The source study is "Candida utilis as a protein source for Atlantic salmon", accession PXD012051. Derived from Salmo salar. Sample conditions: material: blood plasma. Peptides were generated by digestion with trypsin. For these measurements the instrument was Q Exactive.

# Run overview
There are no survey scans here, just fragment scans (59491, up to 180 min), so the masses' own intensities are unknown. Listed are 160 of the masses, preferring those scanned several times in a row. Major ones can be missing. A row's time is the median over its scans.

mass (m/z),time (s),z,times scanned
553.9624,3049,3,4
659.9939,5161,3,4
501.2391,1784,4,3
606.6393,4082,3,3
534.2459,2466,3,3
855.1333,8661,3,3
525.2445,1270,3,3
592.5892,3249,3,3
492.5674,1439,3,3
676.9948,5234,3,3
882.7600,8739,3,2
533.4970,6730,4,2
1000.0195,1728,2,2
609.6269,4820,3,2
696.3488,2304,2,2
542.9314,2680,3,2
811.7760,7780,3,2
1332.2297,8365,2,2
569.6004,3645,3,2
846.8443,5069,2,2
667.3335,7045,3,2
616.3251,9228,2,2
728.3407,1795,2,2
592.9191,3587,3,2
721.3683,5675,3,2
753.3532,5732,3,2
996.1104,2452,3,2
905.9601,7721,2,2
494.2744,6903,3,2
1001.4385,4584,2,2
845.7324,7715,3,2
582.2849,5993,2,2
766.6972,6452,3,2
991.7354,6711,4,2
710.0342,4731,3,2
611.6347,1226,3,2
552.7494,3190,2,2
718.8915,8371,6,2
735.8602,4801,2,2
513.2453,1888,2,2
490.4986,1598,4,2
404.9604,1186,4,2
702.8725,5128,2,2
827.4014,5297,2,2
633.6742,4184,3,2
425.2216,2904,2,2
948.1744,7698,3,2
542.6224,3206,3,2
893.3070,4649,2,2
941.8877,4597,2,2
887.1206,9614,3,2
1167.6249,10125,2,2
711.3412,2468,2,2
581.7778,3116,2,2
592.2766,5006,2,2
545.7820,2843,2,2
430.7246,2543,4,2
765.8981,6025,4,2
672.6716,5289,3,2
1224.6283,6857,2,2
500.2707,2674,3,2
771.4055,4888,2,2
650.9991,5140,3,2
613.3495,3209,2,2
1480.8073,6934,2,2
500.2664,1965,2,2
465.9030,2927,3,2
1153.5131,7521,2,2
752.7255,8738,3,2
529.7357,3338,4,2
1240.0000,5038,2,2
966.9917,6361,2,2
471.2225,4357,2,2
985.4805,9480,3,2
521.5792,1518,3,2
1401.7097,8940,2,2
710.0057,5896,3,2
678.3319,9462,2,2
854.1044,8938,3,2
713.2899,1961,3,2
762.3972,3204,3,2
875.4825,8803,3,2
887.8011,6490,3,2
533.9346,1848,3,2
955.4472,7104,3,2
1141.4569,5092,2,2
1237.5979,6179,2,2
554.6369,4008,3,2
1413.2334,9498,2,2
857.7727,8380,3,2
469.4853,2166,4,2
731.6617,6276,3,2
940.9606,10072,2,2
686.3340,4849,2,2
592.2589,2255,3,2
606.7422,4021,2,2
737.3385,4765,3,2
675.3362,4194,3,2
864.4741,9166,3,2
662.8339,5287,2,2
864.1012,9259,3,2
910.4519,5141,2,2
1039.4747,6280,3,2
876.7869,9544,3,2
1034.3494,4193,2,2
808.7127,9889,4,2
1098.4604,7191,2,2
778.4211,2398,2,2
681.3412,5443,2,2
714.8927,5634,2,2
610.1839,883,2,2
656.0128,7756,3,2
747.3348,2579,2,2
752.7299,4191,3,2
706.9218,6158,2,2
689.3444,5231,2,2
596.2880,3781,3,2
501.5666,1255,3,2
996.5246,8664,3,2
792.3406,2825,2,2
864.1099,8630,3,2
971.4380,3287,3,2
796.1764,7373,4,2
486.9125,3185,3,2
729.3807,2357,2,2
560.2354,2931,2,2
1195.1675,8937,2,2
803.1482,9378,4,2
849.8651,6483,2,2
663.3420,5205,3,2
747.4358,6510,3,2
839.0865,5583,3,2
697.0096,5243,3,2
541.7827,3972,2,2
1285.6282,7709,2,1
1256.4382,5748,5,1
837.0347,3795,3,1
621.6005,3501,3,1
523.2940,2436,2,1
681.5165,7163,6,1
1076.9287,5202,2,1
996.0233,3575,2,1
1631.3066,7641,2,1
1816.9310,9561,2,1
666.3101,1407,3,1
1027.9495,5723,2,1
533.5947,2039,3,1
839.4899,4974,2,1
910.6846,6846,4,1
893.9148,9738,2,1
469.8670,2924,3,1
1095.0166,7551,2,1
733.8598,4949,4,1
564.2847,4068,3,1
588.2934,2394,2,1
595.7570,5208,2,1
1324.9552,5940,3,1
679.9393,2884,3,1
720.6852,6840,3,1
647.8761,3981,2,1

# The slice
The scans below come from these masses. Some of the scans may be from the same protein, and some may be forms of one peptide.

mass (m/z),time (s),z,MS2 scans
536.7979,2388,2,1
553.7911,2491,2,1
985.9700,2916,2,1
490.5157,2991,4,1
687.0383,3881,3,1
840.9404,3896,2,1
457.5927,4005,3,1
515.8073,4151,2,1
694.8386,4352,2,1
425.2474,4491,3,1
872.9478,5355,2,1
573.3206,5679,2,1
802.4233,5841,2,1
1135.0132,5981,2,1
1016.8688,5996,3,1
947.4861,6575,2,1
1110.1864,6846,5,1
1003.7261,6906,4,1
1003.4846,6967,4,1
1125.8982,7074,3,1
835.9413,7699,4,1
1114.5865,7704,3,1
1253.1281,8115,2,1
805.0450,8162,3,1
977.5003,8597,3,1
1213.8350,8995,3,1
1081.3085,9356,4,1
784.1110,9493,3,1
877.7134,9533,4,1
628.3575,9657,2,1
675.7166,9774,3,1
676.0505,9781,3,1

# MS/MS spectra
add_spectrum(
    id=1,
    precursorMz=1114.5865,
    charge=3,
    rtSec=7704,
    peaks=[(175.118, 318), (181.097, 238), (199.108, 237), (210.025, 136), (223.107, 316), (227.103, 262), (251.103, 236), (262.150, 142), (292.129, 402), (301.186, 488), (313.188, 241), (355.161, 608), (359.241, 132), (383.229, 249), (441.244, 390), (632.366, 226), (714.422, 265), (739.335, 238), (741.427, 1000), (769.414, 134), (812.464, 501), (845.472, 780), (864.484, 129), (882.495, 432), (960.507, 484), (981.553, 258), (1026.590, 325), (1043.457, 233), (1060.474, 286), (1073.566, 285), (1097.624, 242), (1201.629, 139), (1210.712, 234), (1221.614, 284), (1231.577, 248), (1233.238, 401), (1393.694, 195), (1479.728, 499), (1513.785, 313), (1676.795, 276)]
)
Marked peaks: 301.19 (y3 +PGK), 741.43 (y7), 812.46 (y8 +A), 1026.59 (y10 +TL), 1097.62 (y11 +A), 1210.71 (y12 +L), 1513.79 (y15 +GMD), 769.41 (b8), 882.50 (b9 +L), 981.55 (b10 +V), 864.48 (b9-H2O), 313.19 (internal PSK), 383.23 (internal PTLA), 441.24 (internal PSKQ)
Peptide call: VPTLATDALVNGGMDGSILGMDLATLAPSKQPGK picked at isotope +3 [likely, 80%]; or VPTLATDALVN(deam)GGMDGSILGMDLATLAPSKQPGK picked at isotope +2 [unlikely, 5%]
From: N-acetylmuramoyl-L-alanine amidase (LOC106564993, A0A1S3L7S4)

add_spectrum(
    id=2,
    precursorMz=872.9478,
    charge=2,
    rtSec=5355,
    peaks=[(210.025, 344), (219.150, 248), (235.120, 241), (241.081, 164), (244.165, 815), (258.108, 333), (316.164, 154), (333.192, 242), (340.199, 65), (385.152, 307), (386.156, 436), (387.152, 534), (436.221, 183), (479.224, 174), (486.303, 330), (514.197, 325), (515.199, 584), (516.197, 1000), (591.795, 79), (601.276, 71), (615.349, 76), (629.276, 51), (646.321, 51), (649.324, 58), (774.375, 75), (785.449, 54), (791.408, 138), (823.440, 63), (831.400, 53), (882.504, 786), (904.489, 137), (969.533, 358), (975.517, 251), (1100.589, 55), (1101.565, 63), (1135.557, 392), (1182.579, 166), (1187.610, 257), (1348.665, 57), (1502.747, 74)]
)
Marked peaks: 436.22 (y4), 791.41 (y7 +QQV), 904.49 (y8 +L), 975.52 (y9 +A), 1135.56 (y10 +C(cam)), 1348.67 (y12 +NV), 1502.75 (y14 +GP), 646.32 (y6-NH3), 774.38 (y7-NH3)
Peptide call: IQGPNVC(cam)ALQQVMGTK picked at isotope +1 [probable, 90%]
From: Periostin isoform X1 (postna, A0ABM3CHZ7)

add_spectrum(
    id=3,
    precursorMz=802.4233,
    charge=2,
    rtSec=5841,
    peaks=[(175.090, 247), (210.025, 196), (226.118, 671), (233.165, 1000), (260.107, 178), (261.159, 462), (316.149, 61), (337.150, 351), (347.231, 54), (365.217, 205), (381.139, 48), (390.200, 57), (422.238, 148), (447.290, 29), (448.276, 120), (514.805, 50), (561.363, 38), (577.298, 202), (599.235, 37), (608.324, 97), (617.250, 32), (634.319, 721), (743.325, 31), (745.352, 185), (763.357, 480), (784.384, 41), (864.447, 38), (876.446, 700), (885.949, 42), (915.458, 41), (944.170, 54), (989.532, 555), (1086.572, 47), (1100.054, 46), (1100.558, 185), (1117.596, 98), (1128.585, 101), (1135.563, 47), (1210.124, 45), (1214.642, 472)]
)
Marked peaks: 365.22 (y3 +FAK), 577.30 (y5 +PD), 634.32 (y6 +G), 763.36 (y7 +E), 876.45 (y8 +I), 989.53 (y9 +I), 1117.60 (y10 +Q), 1214.64 (y11 +P), 261.16 (b2 +FI), 390.20 (b3 +E), 745.35 (y7-H2O), 1100.56 (y10-NH3), 233.17 (a2), 226.12 (internal PQ)
Peptide call: FIEPQIIEGPDFAK [confident, 99%]
From: Periostin isoform X1 (postna, A0ABM3CHZ7)

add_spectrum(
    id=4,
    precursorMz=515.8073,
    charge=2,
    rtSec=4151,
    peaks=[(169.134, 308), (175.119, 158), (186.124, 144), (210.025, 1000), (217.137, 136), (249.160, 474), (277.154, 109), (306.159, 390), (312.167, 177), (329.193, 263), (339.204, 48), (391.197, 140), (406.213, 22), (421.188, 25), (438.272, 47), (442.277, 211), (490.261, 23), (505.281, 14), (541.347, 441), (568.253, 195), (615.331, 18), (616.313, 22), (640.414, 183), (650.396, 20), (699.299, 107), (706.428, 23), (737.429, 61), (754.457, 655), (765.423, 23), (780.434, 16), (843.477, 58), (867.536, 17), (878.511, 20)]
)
Marked peaks: 175.12 (y1 +R), 329.19 (y3 +PG), 442.28 (y4 +I), 541.35 (y5 +V), 640.41 (y6 +V), 754.46 (y7 +N), 867.54 (y8 +I), 277.15 (b2 +YI), 391.20 (b3 +N), 490.26 (b4 +V), 312.17 (y3-NH3), 737.43 (y7-NH3), 249.16 (a2)
Peptide call: YINVVIPGR [confident, 99%]
From: Fucolectin-3 isoform X1 (LOC106581127, A0ABM3DIX0)

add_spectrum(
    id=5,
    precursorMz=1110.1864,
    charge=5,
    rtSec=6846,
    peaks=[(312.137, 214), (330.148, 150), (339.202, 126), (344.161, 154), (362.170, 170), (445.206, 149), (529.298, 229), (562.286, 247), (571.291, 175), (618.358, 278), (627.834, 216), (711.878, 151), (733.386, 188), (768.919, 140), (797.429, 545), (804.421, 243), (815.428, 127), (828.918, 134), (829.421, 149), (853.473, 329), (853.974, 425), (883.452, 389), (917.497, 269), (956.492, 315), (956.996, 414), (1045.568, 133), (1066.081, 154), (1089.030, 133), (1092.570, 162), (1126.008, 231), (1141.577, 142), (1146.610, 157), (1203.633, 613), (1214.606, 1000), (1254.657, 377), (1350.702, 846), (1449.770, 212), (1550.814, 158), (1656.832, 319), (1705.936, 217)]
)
Marked peaks: no ion series assigned
Peptide call: no confident match

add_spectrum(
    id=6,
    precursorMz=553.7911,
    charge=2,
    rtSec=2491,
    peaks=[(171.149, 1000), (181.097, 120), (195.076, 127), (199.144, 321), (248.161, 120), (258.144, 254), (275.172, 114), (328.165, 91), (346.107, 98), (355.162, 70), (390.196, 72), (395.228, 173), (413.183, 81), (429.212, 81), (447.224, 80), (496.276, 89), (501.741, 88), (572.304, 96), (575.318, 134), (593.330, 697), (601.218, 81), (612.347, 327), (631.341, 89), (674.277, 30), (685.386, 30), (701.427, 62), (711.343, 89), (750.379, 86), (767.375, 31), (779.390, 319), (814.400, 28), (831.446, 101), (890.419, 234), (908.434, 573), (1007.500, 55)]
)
Marked peaks: 248.16 (y2 +TK), 395.23 (y3 +F), 496.28 (y4 +T), 593.33 (y5 +P), 779.39 (y7 +GE), 390.20 (y7^2), 908.43 (y8 +E), 1007.50 (y9 +V), 199.14 (b2 +VV), 575.32 (y5-H2O), 890.42 (y8-H2O), 171.15 (a2), 447.22 (internal PTFT)
Peptide call: VVEGEPTFTK [confident, 99%]
From: Periostin isoform X1 (postna, A0ABM3CHZ7)

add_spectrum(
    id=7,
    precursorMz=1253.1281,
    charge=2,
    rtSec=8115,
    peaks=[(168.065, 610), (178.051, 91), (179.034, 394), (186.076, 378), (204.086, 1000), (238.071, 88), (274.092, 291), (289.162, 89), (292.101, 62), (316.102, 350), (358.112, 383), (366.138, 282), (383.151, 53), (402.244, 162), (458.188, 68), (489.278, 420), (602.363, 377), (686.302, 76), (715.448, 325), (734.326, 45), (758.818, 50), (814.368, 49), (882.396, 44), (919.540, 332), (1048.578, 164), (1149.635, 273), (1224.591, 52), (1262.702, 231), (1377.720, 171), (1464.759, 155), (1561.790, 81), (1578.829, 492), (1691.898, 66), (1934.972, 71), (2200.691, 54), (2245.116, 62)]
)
Marked peaks: 289.16 (y2 +NR), 402.24 (y3 +L), 489.28 (y4 +S), 602.36 (y5 +L), 715.45 (y6 +I), 919.54 (y8 +GF), 1048.58 (y9 +E), 1149.64 (y10 +T), 1262.70 (y11 +L), 1377.72 (y12 +D), 1464.76 (y13 +S), 1578.83 (y14 +N), 1691.90 (y15 +I), 1934.97 (y17 +DQ), 458.19 (b5), 686.30 (b7 +LD), 814.37 (b8 +Q), 1561.79 (y14-NH3), 383.15 (b4-H2O)
Peptide call: AAEEGLDQINSDLTEGFILSLNR [confident, 99%]
From: Fetuin-B isoform X1 (si:ch211-284e20.8, A0A1S3KKG9)

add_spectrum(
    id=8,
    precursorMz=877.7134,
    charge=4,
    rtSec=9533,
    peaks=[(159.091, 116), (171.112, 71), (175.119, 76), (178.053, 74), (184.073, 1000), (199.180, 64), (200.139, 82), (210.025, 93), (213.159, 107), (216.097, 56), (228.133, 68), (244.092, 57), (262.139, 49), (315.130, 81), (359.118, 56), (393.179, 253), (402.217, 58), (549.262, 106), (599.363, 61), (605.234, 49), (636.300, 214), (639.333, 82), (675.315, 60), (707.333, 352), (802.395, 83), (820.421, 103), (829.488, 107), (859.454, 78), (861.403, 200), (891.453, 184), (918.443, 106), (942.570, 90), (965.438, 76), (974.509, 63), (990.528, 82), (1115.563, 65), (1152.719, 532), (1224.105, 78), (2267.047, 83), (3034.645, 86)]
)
Marked peaks: 262.14 (y2 +DK), 393.18 (y3 +M), 549.26 (y5 +GV), 636.30 (y6 +S), 707.33 (y7 +A), 820.42 (y8 +L), 891.45 (y9 +A), 990.53 (y10 +V), 213.16 (b2 +VI), 639.33 (y13-H2O^2), 216.10 (internal ASG), 228.13 (internal AVG), 359.12 (internal NED)
Peptide call: VITAVGNTIKDILEVNEDLSSFSAVALASGVMDK picked at isotope +1 [likely, 75%]; or VITAVGN(deam)TIKDILEVNEDLSSFSAVALASGVMDK [unlikely, 10%]; or another sequence or form [unlikely, 15%]
From: Periostin isoform X1 (postna, A0ABM3CHZ7)

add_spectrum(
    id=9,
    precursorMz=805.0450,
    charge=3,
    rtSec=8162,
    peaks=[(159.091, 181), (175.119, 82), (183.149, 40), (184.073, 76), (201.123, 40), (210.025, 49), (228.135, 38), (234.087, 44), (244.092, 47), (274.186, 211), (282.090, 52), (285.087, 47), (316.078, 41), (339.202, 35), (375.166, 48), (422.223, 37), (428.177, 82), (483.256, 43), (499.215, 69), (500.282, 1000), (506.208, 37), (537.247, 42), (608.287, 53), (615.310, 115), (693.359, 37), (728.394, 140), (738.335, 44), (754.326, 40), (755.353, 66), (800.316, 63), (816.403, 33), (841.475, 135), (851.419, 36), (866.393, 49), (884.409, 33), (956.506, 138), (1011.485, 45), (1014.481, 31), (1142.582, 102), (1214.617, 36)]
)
Marked peaks: 175.12 (y1 +R), 274.19 (y2 +V), 500.28 (y4 +PE), 615.31 (y5 +D), 728.39 (y6 +L), 841.48 (y7 +L), 956.51 (y8 +D), 1142.58 (y9 +W), 483.26 (y4-NH3), 375.17 (b4-H2O), 506.21 (b5-H2O), 754.33 (b7-H2O), 244.09 (internal NE), 428.18 (internal PSNE), 499.22 (internal PSNEA), 159.09 (imm(W))
Peptide call: GSFTMFTPSNEAWDLLDPEVR picked at isotope +1 [probable, 90%]
From: Periostin isoform X1 (postna, A0ABM3CHZ7)

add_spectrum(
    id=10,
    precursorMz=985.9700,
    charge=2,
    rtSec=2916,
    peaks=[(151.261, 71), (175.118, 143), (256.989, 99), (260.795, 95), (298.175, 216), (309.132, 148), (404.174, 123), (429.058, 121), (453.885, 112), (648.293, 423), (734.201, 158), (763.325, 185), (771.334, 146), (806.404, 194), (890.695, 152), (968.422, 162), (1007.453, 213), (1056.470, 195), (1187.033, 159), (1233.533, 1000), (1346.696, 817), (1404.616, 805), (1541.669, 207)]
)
Marked peaks: 175.12 (y1 +R), 648.29 (y5), 763.33 (y6 +D), 1007.45 (y8 +MI), 1233.53 (y10 +PE), 1404.62 (y12 +GN), 1541.67 (y13 +H), 771.33 (y13^2), 298.18 (b3-H2O), 309.13 (internal HGN)
Peptide call: ITTIHGNPEMIDQESER picked at isotope +1 [probable, 90%]
From: Periostin isoform X1 (postna, A0ABM3CHZ7)

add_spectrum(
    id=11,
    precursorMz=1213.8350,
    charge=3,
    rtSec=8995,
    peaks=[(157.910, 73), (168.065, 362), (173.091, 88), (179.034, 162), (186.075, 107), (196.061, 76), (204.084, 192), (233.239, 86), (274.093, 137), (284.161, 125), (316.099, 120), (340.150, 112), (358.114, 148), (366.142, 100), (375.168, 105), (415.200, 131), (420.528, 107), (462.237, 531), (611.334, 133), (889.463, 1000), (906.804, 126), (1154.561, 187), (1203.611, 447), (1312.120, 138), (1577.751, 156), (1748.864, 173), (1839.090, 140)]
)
Marked peaks: no ion series assigned
Peptide call: no reliable match

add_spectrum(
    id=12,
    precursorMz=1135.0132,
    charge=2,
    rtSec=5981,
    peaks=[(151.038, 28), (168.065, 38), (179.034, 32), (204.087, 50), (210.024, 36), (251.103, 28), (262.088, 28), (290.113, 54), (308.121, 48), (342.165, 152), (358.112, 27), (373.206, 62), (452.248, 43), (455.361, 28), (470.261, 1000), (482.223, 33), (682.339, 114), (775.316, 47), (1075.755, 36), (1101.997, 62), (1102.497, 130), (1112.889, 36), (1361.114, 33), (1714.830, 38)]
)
Marked peaks: 373.21 (y3 +PEK), 470.26 (y4 +P), 682.34 (y6 +PD), 308.12 (b3 +GYS), 452.25 (y4-H2O), 290.11 (b3-H2O), 251.10 (internal YS), 262.09 (internal C(cam)T)
Peptide call: GYSYLYSYDC(cam)TLVPDPPEK picked at isotope +2 [possible, 60%]; or another sequence or form [possible, 40%]
From: Fetuin-B (si:ch211-262h13.5, A0A1S3KKB4), if the peptide is right

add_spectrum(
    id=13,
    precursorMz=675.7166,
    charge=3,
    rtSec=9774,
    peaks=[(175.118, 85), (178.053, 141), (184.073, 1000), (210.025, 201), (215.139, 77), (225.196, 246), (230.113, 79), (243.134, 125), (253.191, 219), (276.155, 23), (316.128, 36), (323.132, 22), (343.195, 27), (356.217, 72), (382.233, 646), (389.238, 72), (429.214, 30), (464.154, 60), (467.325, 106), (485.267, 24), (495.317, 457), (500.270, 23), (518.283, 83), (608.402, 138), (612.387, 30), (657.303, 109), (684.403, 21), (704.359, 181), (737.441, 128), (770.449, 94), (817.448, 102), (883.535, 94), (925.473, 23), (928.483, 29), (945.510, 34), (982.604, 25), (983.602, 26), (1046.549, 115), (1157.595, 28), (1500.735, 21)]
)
Marked peaks: no ion series assigned
Peptide call: unidentified

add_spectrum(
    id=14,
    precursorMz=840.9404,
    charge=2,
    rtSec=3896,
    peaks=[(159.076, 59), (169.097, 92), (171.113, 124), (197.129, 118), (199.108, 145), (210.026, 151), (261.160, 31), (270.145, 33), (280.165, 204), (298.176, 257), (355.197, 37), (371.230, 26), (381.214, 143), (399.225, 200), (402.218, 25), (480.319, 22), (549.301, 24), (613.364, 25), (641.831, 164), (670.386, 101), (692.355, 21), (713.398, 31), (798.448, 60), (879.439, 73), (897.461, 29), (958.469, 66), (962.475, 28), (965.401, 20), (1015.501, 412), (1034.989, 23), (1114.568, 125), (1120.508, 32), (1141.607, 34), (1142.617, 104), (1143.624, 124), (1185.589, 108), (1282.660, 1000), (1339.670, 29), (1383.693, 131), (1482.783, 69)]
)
Marked peaks: 613.36 (y5), 670.39 (y6 +G), 798.45 (y7 +Q), 958.47 (y8 +C(cam)), 1015.50 (y9 +G), 1114.57 (y10 +V), 1185.59 (y11 +A), 1282.66 (y12 +P), 641.83 (y12^2), 1383.69 (y13 +T), 692.36 (y13^2), 1482.78 (y14 +V), 199.11 (b2 +TP), 298.18 (b3 +V), 399.23 (b4 +T), 280.17 (b3-H2O), 381.21 (b4-H2O), 549.30 (b6-H2O), 171.11 (a2), 371.23 (a4), 169.10 (internal PA), 197.13 (internal PV), 270.15 (internal TPA)
Peptide call: TPVTPAVGC(cam)QGPEVLR [confident, 99%]
From: Fetuin-B isoform X1 (si:ch211-284e20.8, A0A1S3KKG9)

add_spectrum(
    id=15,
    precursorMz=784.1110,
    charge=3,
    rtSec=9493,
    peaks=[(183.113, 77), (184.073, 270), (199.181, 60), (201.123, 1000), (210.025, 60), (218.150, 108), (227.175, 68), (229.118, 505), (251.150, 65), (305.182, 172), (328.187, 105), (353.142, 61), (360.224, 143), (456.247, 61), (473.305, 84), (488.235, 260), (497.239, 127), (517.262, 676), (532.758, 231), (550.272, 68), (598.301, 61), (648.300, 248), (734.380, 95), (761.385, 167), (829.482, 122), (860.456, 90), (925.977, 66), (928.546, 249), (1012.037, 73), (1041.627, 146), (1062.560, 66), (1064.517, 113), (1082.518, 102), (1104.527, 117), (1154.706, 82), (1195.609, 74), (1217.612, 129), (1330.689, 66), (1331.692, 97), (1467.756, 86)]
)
Marked peaks: 218.15 (y2 +AK), 305.18 (y3 +S), 517.26 (y5 +PD), 229.12 (b2 +DI), 328.19 (b3 +V), 201.12 (a2)
Peptide call: DIVTSN(deam)GVIHLIDKVLIPDSAK picked at isotope +2 [possible, 55%]; or another sequence or form [possible, 45%]
From: Periostin isoform X1 (postna, A0ABM3CHZ7), if the peptide is right

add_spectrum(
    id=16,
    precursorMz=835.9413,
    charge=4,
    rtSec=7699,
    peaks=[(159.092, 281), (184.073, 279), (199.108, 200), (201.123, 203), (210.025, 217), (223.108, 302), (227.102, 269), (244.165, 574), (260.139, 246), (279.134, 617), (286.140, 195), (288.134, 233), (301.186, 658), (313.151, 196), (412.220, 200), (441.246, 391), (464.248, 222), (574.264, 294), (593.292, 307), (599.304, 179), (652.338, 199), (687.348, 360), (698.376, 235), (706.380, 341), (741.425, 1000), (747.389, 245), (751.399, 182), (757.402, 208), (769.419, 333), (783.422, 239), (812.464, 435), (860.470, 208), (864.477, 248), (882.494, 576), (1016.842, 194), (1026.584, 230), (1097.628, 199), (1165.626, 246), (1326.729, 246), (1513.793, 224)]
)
Marked peaks: 301.19 (y3 +PGK), 741.43 (y7), 812.46 (y8 +A), 1026.58 (y10 +TL), 1097.63 (y11 +A), 1513.79 (y15), 757.40 (y15^2), 698.38 (b7), 769.42 (b8 +A), 882.49 (b9 +L), 412.22 (y4-NH3), 751.40 (b8-H2O), 864.48 (b9-H2O), 441.25 (internal PSKQ), 599.30 (internal PTLATD)
Peptide call: VPTLATDALVNGGMDGSILGMDLATLAPSKQPGK picked at isotope +2 [likely, 80%]; or VPTLATDALVN(deam)GGMDGSILGMDLATLAPSKQPGK picked at isotope +1 [unlikely, 10%]
From: N-acetylmuramoyl-L-alanine amidase (LOC106564993, A0A1S3L7S4)

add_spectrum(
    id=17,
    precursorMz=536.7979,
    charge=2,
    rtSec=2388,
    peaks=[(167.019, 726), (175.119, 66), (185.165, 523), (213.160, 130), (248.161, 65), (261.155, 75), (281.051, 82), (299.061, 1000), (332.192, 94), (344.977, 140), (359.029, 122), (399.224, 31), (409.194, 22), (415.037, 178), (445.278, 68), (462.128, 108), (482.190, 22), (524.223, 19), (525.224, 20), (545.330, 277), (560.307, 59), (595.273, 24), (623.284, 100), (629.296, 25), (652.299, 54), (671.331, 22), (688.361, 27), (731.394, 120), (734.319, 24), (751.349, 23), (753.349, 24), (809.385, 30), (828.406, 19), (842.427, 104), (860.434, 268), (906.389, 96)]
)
Marked peaks: 248.16 (y2 +TK), 545.33 (y5 +PSI), 731.39 (y7 +GE), 860.43 (y8 +E), 213.16 (b2 +VI), 399.22 (b4 +EG), 842.43 (y8-H2O), 185.17 (a2)
Peptide call: VIEGEPSITK [confident, 99%]
From: Periostin isoform X1 (postna, A0ABM3CHZ7)

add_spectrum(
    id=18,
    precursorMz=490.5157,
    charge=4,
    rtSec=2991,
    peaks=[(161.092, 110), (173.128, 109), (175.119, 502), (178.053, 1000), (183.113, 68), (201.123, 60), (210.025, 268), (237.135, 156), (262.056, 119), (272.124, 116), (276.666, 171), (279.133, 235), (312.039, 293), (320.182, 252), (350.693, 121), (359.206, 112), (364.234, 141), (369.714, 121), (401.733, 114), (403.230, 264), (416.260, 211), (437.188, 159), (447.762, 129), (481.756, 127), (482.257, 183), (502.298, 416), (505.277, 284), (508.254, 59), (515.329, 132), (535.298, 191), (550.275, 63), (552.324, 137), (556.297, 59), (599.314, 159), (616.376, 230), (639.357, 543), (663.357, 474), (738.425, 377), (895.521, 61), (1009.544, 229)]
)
Marked peaks: 175.12 (y1 +R), 403.23 (y3 +ID), 502.30 (y4 +V), 639.36 (y5 +H), 320.18 (y5^2), 738.43 (y6 +V), 369.71 (y6^2), 447.76 (y8^2 +GV), 1009.54 (y9 +N(deam)), 505.28 (y9^2), 599.31 (y11^2 +ST), 364.23 (b3 +IIH), 535.30 (b5 +GN), 663.36 (b6 +Q), 237.14 (internal VH), 272.12 (internal N(deam)GV), 437.19 (internal HGNQ)
Peptide call: IIHGNQVSTN(deam)GVVHVIDR [probable, 90%]
From: Periostin isoform X1 (postna, A0ABM3CHZ7)

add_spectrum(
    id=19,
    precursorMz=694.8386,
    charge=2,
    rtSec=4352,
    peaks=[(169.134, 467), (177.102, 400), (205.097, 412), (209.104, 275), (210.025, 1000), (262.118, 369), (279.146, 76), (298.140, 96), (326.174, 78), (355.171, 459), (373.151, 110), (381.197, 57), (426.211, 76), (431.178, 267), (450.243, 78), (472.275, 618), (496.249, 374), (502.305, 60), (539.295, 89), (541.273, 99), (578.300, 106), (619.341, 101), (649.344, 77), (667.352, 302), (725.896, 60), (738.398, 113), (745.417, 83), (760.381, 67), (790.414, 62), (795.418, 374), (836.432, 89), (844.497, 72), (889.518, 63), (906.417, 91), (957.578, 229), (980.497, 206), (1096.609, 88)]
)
Marked peaks: 355.17 (y3 +HAQ), 426.21 (y4 +A), 539.30 (y5 +L), 667.35 (y7 +GA), 738.40 (y8 +A), 795.42 (y9 +G), 980.50 (y11 +GQ), 205.10 (b2 +GF), 262.12 (b3 +G), 177.10 (a2)
Peptide call: GFGFGQGAGALAHAQ [confident, 99%]
From: Cysteine and glycine-rich protein 1 (LOC106582712, A0A1S3P1Q9)

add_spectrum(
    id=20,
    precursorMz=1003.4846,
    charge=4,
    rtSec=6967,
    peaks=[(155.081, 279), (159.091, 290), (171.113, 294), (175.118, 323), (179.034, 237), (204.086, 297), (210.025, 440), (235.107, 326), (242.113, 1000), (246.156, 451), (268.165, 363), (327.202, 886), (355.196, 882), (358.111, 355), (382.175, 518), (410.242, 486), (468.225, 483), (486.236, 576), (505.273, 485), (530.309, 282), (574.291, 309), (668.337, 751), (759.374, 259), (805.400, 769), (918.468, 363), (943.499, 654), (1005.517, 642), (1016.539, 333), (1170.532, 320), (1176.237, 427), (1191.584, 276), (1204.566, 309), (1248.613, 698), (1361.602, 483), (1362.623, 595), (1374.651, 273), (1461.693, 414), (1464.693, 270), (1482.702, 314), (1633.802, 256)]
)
Marked peaks: 175.12 (y1 +R), 505.27 (y4 +TTQ), 668.34 (y5 +Y), 805.40 (y6 +H), 918.47 (y7 +L), 1005.52 (y8 +S), 1191.58 (y9 +W), 1633.80 (y14), 242.11 (b3 +SPG), 355.20 (b4 +L), 486.24 (b5 +M), 468.23 (b5-H2O), 327.20 (a4), 155.08 (internal PG), 171.11 (internal GL), 268.17 (internal PGL), 159.09 (imm(W))
Peptide call: SPGLMPTNSYTVQLDYHTDWAGLSQGWSLHYTTQR [probable, 90%]
From: complement subcomponent C1r (c1r, A0ABM3DC40)

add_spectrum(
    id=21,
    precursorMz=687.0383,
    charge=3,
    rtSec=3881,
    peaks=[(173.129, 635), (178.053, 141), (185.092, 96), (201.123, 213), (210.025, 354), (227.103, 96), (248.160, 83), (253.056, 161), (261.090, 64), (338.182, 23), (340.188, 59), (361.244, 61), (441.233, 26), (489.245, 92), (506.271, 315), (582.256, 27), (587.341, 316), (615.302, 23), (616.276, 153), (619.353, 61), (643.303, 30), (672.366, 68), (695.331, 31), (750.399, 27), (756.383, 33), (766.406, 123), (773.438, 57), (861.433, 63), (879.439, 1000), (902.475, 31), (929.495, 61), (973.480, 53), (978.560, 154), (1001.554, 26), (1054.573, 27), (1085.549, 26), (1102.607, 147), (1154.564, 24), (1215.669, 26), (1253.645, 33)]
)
Marked peaks: 248.16 (y2 +TK), 361.24 (y3 +I), 587.34 (y5 +PE), 773.44 (y7 +SV), 902.48 (y8 +E), 1001.55 (y9 +V), 1102.61 (y10 +T), 1215.67 (y11 +I), 929.50 (y17^2), 201.12 (b2 +TV), 173.13 (a2), 340.19 (internal PEI), 441.23 (internal PEIT)
Peptide call: TVTTTTTHITVESVPEITK picked at isotope +1 [confident, 99%]
From: Periostin isoform X1 (postna, A0ABM3CHZ7)

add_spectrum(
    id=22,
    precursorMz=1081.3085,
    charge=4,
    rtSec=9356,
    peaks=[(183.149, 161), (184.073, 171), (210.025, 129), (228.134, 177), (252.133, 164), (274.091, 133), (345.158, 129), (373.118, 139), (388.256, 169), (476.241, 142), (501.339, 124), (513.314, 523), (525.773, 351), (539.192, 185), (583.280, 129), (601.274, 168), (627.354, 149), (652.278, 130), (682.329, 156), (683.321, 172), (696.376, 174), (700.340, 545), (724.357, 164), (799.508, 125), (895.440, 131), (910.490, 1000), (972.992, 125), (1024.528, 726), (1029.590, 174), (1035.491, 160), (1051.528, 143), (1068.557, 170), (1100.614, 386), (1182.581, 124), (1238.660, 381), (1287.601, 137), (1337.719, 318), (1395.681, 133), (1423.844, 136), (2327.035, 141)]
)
Marked peaks: 388.26 (y3 +LQK), 501.34 (y4 +I), 799.51 (y7 +ANL), 1029.59 (y9 +ET), 1100.61 (y10 +A), 1423.84 (y13 +PII), 345.16 (b3 +C(cam)AI), 601.27 (b5 +QQ), 700.34 (b6 +V), 1068.56 (b10), 682.33 (b6-H2O), 683.32 (b6-NH3), 1051.53 (b10-NH3), 373.12 (internal C(cam)PD)
Peptide call: C(cam)AIQQVPATVIVDTC(cam)PDC(cam)PTVVQLDDPIIAETANLILQK picked at isotope +3 [probable, 90%]
From: Fetuin-B isoform X1 (si:ch211-284e20.8, A0A1S3KKG9)

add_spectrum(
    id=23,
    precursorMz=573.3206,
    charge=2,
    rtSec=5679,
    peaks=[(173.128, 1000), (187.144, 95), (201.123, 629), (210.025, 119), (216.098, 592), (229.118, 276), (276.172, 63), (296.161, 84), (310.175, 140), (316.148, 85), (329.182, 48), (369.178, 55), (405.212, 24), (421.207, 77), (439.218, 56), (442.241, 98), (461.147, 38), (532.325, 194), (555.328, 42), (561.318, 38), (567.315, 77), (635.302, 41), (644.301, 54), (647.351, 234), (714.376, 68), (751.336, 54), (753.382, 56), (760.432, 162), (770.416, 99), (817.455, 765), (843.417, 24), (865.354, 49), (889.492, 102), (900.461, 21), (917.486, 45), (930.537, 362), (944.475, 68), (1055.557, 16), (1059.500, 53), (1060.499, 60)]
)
Marked peaks: 532.33 (y4), 647.35 (y5 +D), 760.43 (y6 +L), 817.46 (y7 +G), 930.54 (y8 +L), 216.10 (b2 +TN), 329.18 (b3 +L), 770.42 (b7), 917.49 (b8 +F), 369.18 (b4-NH3), 753.38 (b7-NH3), 900.46 (b8-NH3), 889.49 (a8), 229.12 (internal LD), 442.24 (internal GLDR)
Peptide call: TNLGLDRFPI [confident, 99%]
From: Fetuin-B isoform X1 (si:ch211-284e20.8, A0A1S3KKG9)
Probable second peptide in the scan: SIDLLDDTEFKEYK, charge 3, m/z 572.62; its peaks: 201.12 (b2), 310.18 (y2), 316.15 (b3), 439.22 (y3), 567.32 (y4), 944.48 (y7), 1059.50 (y8)

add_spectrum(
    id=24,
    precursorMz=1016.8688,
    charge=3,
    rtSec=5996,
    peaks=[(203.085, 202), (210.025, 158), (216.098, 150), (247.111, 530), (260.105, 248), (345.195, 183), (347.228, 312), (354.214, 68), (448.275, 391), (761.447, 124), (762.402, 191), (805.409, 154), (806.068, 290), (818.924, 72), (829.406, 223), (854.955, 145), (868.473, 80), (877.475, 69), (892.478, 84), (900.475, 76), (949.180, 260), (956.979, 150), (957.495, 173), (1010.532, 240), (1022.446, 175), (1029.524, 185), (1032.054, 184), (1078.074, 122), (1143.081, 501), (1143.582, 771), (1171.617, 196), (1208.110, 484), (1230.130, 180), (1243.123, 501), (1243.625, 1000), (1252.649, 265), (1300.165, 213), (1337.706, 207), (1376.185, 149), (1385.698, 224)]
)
Marked peaks: 854.96 (y15^2), 762.40 (b16^2), 818.92 (b17^2 +L), 448.28 (y7-NH3^2), 1143.58 (y20-H2O^2), 1171.62 (b23-H2O^2), 1010.53 (p-NH3^3)
Peptide call: GFLPAASVKHGSWGAGLEMHTKPWVRAR picked at isotope +2 [possible, 60%]; or another sequence or form [possible, 40%]
From: a variant or close relative of Betaine--homocysteine S-methyltransferase 1 (bhmt, B5DGE7), if the peptide is right

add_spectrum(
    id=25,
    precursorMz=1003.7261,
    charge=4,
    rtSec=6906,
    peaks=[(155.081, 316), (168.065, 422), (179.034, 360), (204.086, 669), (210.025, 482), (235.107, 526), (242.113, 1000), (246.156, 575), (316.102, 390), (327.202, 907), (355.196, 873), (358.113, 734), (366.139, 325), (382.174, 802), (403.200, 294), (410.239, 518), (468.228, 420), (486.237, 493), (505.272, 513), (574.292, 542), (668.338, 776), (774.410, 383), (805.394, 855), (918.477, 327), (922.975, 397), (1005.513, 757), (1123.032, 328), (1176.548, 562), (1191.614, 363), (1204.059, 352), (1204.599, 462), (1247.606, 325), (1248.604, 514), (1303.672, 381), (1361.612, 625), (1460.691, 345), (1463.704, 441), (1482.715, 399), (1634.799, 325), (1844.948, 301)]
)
Marked peaks: 505.27 (y4), 668.34 (y5 +Y), 805.39 (y6 +H), 403.20 (y6^2), 918.48 (y7 +L), 1005.51 (y8 +S), 1463.70 (y12), 1204.06 (y20^2), 242.11 (b3 +SPG), 355.20 (b4 +L), 486.24 (b5 +M), 1248.60 (b12), 468.23 (b5-H2O), 327.20 (a4)
Peptide call: SPGLMPTNSYTVQLDYHTDWAGLSQGWSLHYTTQR picked at isotope +1 [likely, 80%]; or another sequence or form [unlikely, 20%]
From: complement subcomponent C1r (c1r, A0ABM3DC40), if the peptide is right

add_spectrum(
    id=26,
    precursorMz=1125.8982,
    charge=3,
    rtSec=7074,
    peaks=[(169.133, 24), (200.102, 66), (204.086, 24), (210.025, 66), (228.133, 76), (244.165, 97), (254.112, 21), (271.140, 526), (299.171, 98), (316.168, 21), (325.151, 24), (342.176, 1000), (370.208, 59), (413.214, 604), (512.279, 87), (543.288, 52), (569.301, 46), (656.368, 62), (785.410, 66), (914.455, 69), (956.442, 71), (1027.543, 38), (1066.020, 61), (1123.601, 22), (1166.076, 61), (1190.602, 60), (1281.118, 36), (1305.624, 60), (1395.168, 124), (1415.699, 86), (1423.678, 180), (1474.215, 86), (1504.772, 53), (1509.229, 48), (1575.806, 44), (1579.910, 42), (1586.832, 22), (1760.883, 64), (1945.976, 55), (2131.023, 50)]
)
Marked peaks: no ion series assigned
Peptide call: no peptide assigned

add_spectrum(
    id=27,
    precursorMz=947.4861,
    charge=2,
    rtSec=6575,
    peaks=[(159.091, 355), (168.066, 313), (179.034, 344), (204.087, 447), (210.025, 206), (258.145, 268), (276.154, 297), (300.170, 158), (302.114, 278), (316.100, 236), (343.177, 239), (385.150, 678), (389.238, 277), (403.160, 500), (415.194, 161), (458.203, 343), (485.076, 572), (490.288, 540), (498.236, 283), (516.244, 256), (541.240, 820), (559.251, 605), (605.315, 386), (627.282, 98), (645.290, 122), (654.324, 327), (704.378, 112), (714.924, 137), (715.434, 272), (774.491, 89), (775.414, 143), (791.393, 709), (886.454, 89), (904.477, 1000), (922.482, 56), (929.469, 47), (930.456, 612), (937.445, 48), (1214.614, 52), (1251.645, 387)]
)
Marked peaks: no ion series assigned
Peptide call: no peptide assigned

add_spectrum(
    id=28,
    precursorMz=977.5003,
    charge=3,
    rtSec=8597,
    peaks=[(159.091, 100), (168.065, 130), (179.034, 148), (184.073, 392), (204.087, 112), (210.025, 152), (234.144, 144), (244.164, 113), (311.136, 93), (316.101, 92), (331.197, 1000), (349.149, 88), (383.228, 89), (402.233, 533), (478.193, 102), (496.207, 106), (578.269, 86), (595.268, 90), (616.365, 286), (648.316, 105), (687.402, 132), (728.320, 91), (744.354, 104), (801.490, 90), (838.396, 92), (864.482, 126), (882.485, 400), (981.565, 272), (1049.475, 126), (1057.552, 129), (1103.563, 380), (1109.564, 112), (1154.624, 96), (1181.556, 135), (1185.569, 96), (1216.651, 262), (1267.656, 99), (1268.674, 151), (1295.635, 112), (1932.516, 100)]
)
Marked peaks: 234.14 (y2 +SK), 331.20 (y3 +P), 402.23 (y4 +A), 616.37 (y6 +TL), 687.40 (y7 +A), 1103.56 (y11), 1216.65 (y12 +L), 882.49 (b9), 981.57 (b10 +V), 864.48 (b9-H2O), 383.23 (internal PTLA)
Peptide call: VPTLATDALVN(deam)GGMDGSILGMDLATLAPSK picked at isotope +1 [probable, 85%]; or another sequence or form [unlikely, 15%]
From: N-acetylmuramoyl-L-alanine amidase (LOC106564993, A0A1S3L7S4)

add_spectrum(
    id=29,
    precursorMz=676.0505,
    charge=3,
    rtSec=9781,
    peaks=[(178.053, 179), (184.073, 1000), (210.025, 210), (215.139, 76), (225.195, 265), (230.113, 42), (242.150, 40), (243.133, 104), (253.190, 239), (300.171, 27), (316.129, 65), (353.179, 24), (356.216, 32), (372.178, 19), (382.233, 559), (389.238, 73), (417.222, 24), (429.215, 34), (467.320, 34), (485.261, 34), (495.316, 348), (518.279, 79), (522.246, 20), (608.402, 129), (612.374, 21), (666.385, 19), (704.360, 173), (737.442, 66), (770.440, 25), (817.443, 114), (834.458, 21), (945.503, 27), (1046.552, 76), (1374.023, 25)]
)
Marked peaks: 770.44 (y13^2), 372.18 (b3 +EEL), 485.26 (b4 +I)
Peptide call: EELIAVVREGIKEFVHR picked at isotope +2 [unlikely, 35%]; or another sequence or form [likely, 65%]
From: N-acetylmuramoyl-L-alanine amidase (LOC106601345, A0A1S3RB55), if the peptide is right

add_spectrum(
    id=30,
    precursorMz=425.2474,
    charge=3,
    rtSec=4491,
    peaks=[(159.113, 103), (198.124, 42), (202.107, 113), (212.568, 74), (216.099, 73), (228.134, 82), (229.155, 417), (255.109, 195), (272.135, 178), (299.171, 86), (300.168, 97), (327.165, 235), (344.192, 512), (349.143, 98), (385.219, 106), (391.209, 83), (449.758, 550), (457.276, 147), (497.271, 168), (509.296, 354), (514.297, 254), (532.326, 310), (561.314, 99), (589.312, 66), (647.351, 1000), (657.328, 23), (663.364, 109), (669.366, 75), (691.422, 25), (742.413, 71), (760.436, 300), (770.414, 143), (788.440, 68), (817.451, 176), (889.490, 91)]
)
Against scan 23, the neutral mass is about 128.09 Da heavier. Recurring here: scan 23's y4, y5, y6 and y7. Shifted by that mass: that scan's b2 to 344.19 (b3 here), b3 to 457.28 (b4 here).
Marked peaks: 229.16 (y2 +PI), 532.33 (y4 +RF), 647.35 (y5 +D), 760.44 (y6 +L), 817.45 (y7 +G), 344.19 (b3 +KTN), 457.28 (b4 +L), 514.30 (b5 +G), 742.41 (b7 +LD), 449.76 (b8^2 +R), 327.17 (b3-NH3), 497.27 (b5-NH3), 216.10 (internal TN), 228.13 (internal NL), 272.14 (internal DR), 385.22 (internal LDR)
Peptide call: KTNLGLDRFPI [confident, 99%]
From: Fetuin-B isoform X1 (si:ch211-284e20.8, A0A1S3KKG9)

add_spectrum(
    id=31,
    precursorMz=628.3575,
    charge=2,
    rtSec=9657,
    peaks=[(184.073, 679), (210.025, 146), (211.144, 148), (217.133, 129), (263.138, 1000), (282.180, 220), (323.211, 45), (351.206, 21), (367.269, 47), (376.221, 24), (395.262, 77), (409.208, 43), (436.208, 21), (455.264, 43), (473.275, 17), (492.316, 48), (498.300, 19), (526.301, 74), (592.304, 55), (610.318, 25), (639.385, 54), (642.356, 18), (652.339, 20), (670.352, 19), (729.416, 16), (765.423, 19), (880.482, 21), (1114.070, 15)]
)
Marked peaks: no ion series assigned
Peptide call: no peptide assigned

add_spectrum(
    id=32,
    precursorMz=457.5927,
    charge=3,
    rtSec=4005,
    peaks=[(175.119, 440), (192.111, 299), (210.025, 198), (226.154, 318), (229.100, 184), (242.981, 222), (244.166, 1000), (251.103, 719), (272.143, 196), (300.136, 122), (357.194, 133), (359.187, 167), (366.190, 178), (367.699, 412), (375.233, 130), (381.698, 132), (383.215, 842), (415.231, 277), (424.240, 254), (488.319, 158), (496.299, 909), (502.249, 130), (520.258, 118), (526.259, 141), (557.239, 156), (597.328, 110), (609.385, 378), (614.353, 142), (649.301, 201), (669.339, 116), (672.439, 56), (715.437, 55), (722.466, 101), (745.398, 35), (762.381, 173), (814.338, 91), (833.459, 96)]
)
Marked peaks: 175.12 (y1 +R), 383.22 (y3 +AH), 192.11 (y3^2), 496.30 (y4 +I), 609.39 (y5 +L), 722.47 (y6 +I), 762.38 (b7), 366.19 (y3-NH3)
Peptide call: SFTQANILIAHR [probable, 90%]
From: Zinc finger protein 664-like (LOC106594474, A0ABM3E8M9)

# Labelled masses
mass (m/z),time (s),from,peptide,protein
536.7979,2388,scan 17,VIEGEPSITK,postna
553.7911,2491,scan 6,VVEGEPTFTK,postna
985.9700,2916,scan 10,ITTIHGNPEMIDQESER picked at isotope +1,postna
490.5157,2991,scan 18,IIHGNQVSTN(deam)GVVHVIDR,postna
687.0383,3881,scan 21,TVTTTTTHITVESVPEITK picked at isotope +1,postna
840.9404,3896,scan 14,TPVTPAVGC(cam)QGPEVLR,si:ch211-284e20.8
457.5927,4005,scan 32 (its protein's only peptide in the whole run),SFTQANILIAHR,Zinc finger protein 664-like (A0ABM3E8M9) (rests on one peptide)
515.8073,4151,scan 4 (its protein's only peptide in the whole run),YINVVIPGR,Fucolectin-3 isoform X1 (A0ABM3DIX0) (rests on one peptide)
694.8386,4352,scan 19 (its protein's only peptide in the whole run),GFGFGQGAGALAHAQ,Cysteine and glycine-rich protein 1 (A0A1S3P1Q9) (rests on one peptide)
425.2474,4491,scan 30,KTNLGLDRFPI,si:ch211-284e20.8
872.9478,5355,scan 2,IQGPNVC(cam)ALQQVMGTK picked at isotope +1,postna
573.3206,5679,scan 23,TNLGLDRFPI,si:ch211-284e20.8
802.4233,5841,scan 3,FIEPQIIEGPDFAK,postna
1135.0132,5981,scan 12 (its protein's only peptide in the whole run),GYSYLYSYDC(cam)TLVPDPPEK picked at isotope +2 (uncertain),"si:ch211-262h13.5, if the peptide is right (rests on one peptide)"
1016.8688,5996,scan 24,GFLPAASVKHGSWGAGLEMHTKPWVRAR picked at isotope +2 (uncertain),"a variant or close relative of bhmt, if the peptide is right"
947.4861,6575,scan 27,unknown,-
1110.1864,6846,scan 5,unknown,-
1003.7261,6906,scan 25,SPGLMPTNSYTVQLDYHTDWAGLSQGWSLHYTTQR picked at isotope +1 (uncertain),"c1r, if the peptide is right"
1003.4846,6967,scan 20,SPGLMPTNSYTVQLDYHTDWAGLSQGWSLHYTTQR,c1r
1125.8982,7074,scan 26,unknown,-
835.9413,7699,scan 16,VPTLATDALVNGGMDGSILGMDLATLAPSKQPGK picked at isotope +2 (uncertain),N-acetylmuramoyl-L-alanine amidase (A0A1S3L7S4)
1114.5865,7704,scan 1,VPTLATDALVNGGMDGSILGMDLATLAPSKQPGK picked at isotope +3 (uncertain),N-acetylmuramoyl-L-alanine amidase (A0A1S3L7S4)
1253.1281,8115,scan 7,AAEEGLDQINSDLTEGFILSLNR,si:ch211-284e20.8
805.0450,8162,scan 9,GSFTMFTPSNEAWDLLDPEVR picked at isotope +1,postna
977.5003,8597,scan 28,VPTLATDALVN(deam)GGMDGSILGMDLATLAPSK picked at isotope +1,N-acetylmuramoyl-L-alanine amidase (A0A1S3L7S4)
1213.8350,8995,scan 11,unknown,-
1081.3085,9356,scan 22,C(cam)AIQQVPATVIVDTC(cam)PDC(cam)PTVVQLDDPIIAETANLILQK picked at isotope +3,si:ch211-284e20.8
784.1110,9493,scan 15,DIVTSN(deam)GVIHLIDKVLIPDSAK picked at isotope +2 (uncertain),"postna, if the peptide is right"
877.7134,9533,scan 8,VITAVGNTIKDILEVNEDLSSFSAVALASGVMDK picked at isotope +1 (uncertain),postna
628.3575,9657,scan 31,unknown,-
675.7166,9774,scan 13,unknown,-
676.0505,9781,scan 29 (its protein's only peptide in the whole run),EELIAVVREGIKEFVHR picked at isotope +2 (only a guess),"N-acetylmuramoyl-L-alanine amidase (A0A1S3RB55), if the peptide is right (rests on one peptide)"

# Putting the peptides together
- Scans 1, 16 and 28: 2 peptides of N-acetylmuramoyl-L-alanine amidase (LOC106564993, A0A1S3L7S4). These scans cover residues 187-220 of its 482 residues.
- Scans 2, 3, 6, 8, 9, 10, 17, 18 and 21: 9 peptides of Periostin isoform X1 (postna, A0ABM3CHZ7). These scans cover residues 38-53, 130-150, 211-262, 672-690, 733-742, 770-779 and 845-875 of its 945 residues. Scan 15 may belong here too.
- Scans 7, 14, 22, 23 and 30: 5 peptides of Fetuin-B isoform X1 (si:ch211-284e20.8, A0A1S3KKG9). These scans cover residues 20-58, 126-164 and 352-362 of its 362 residues.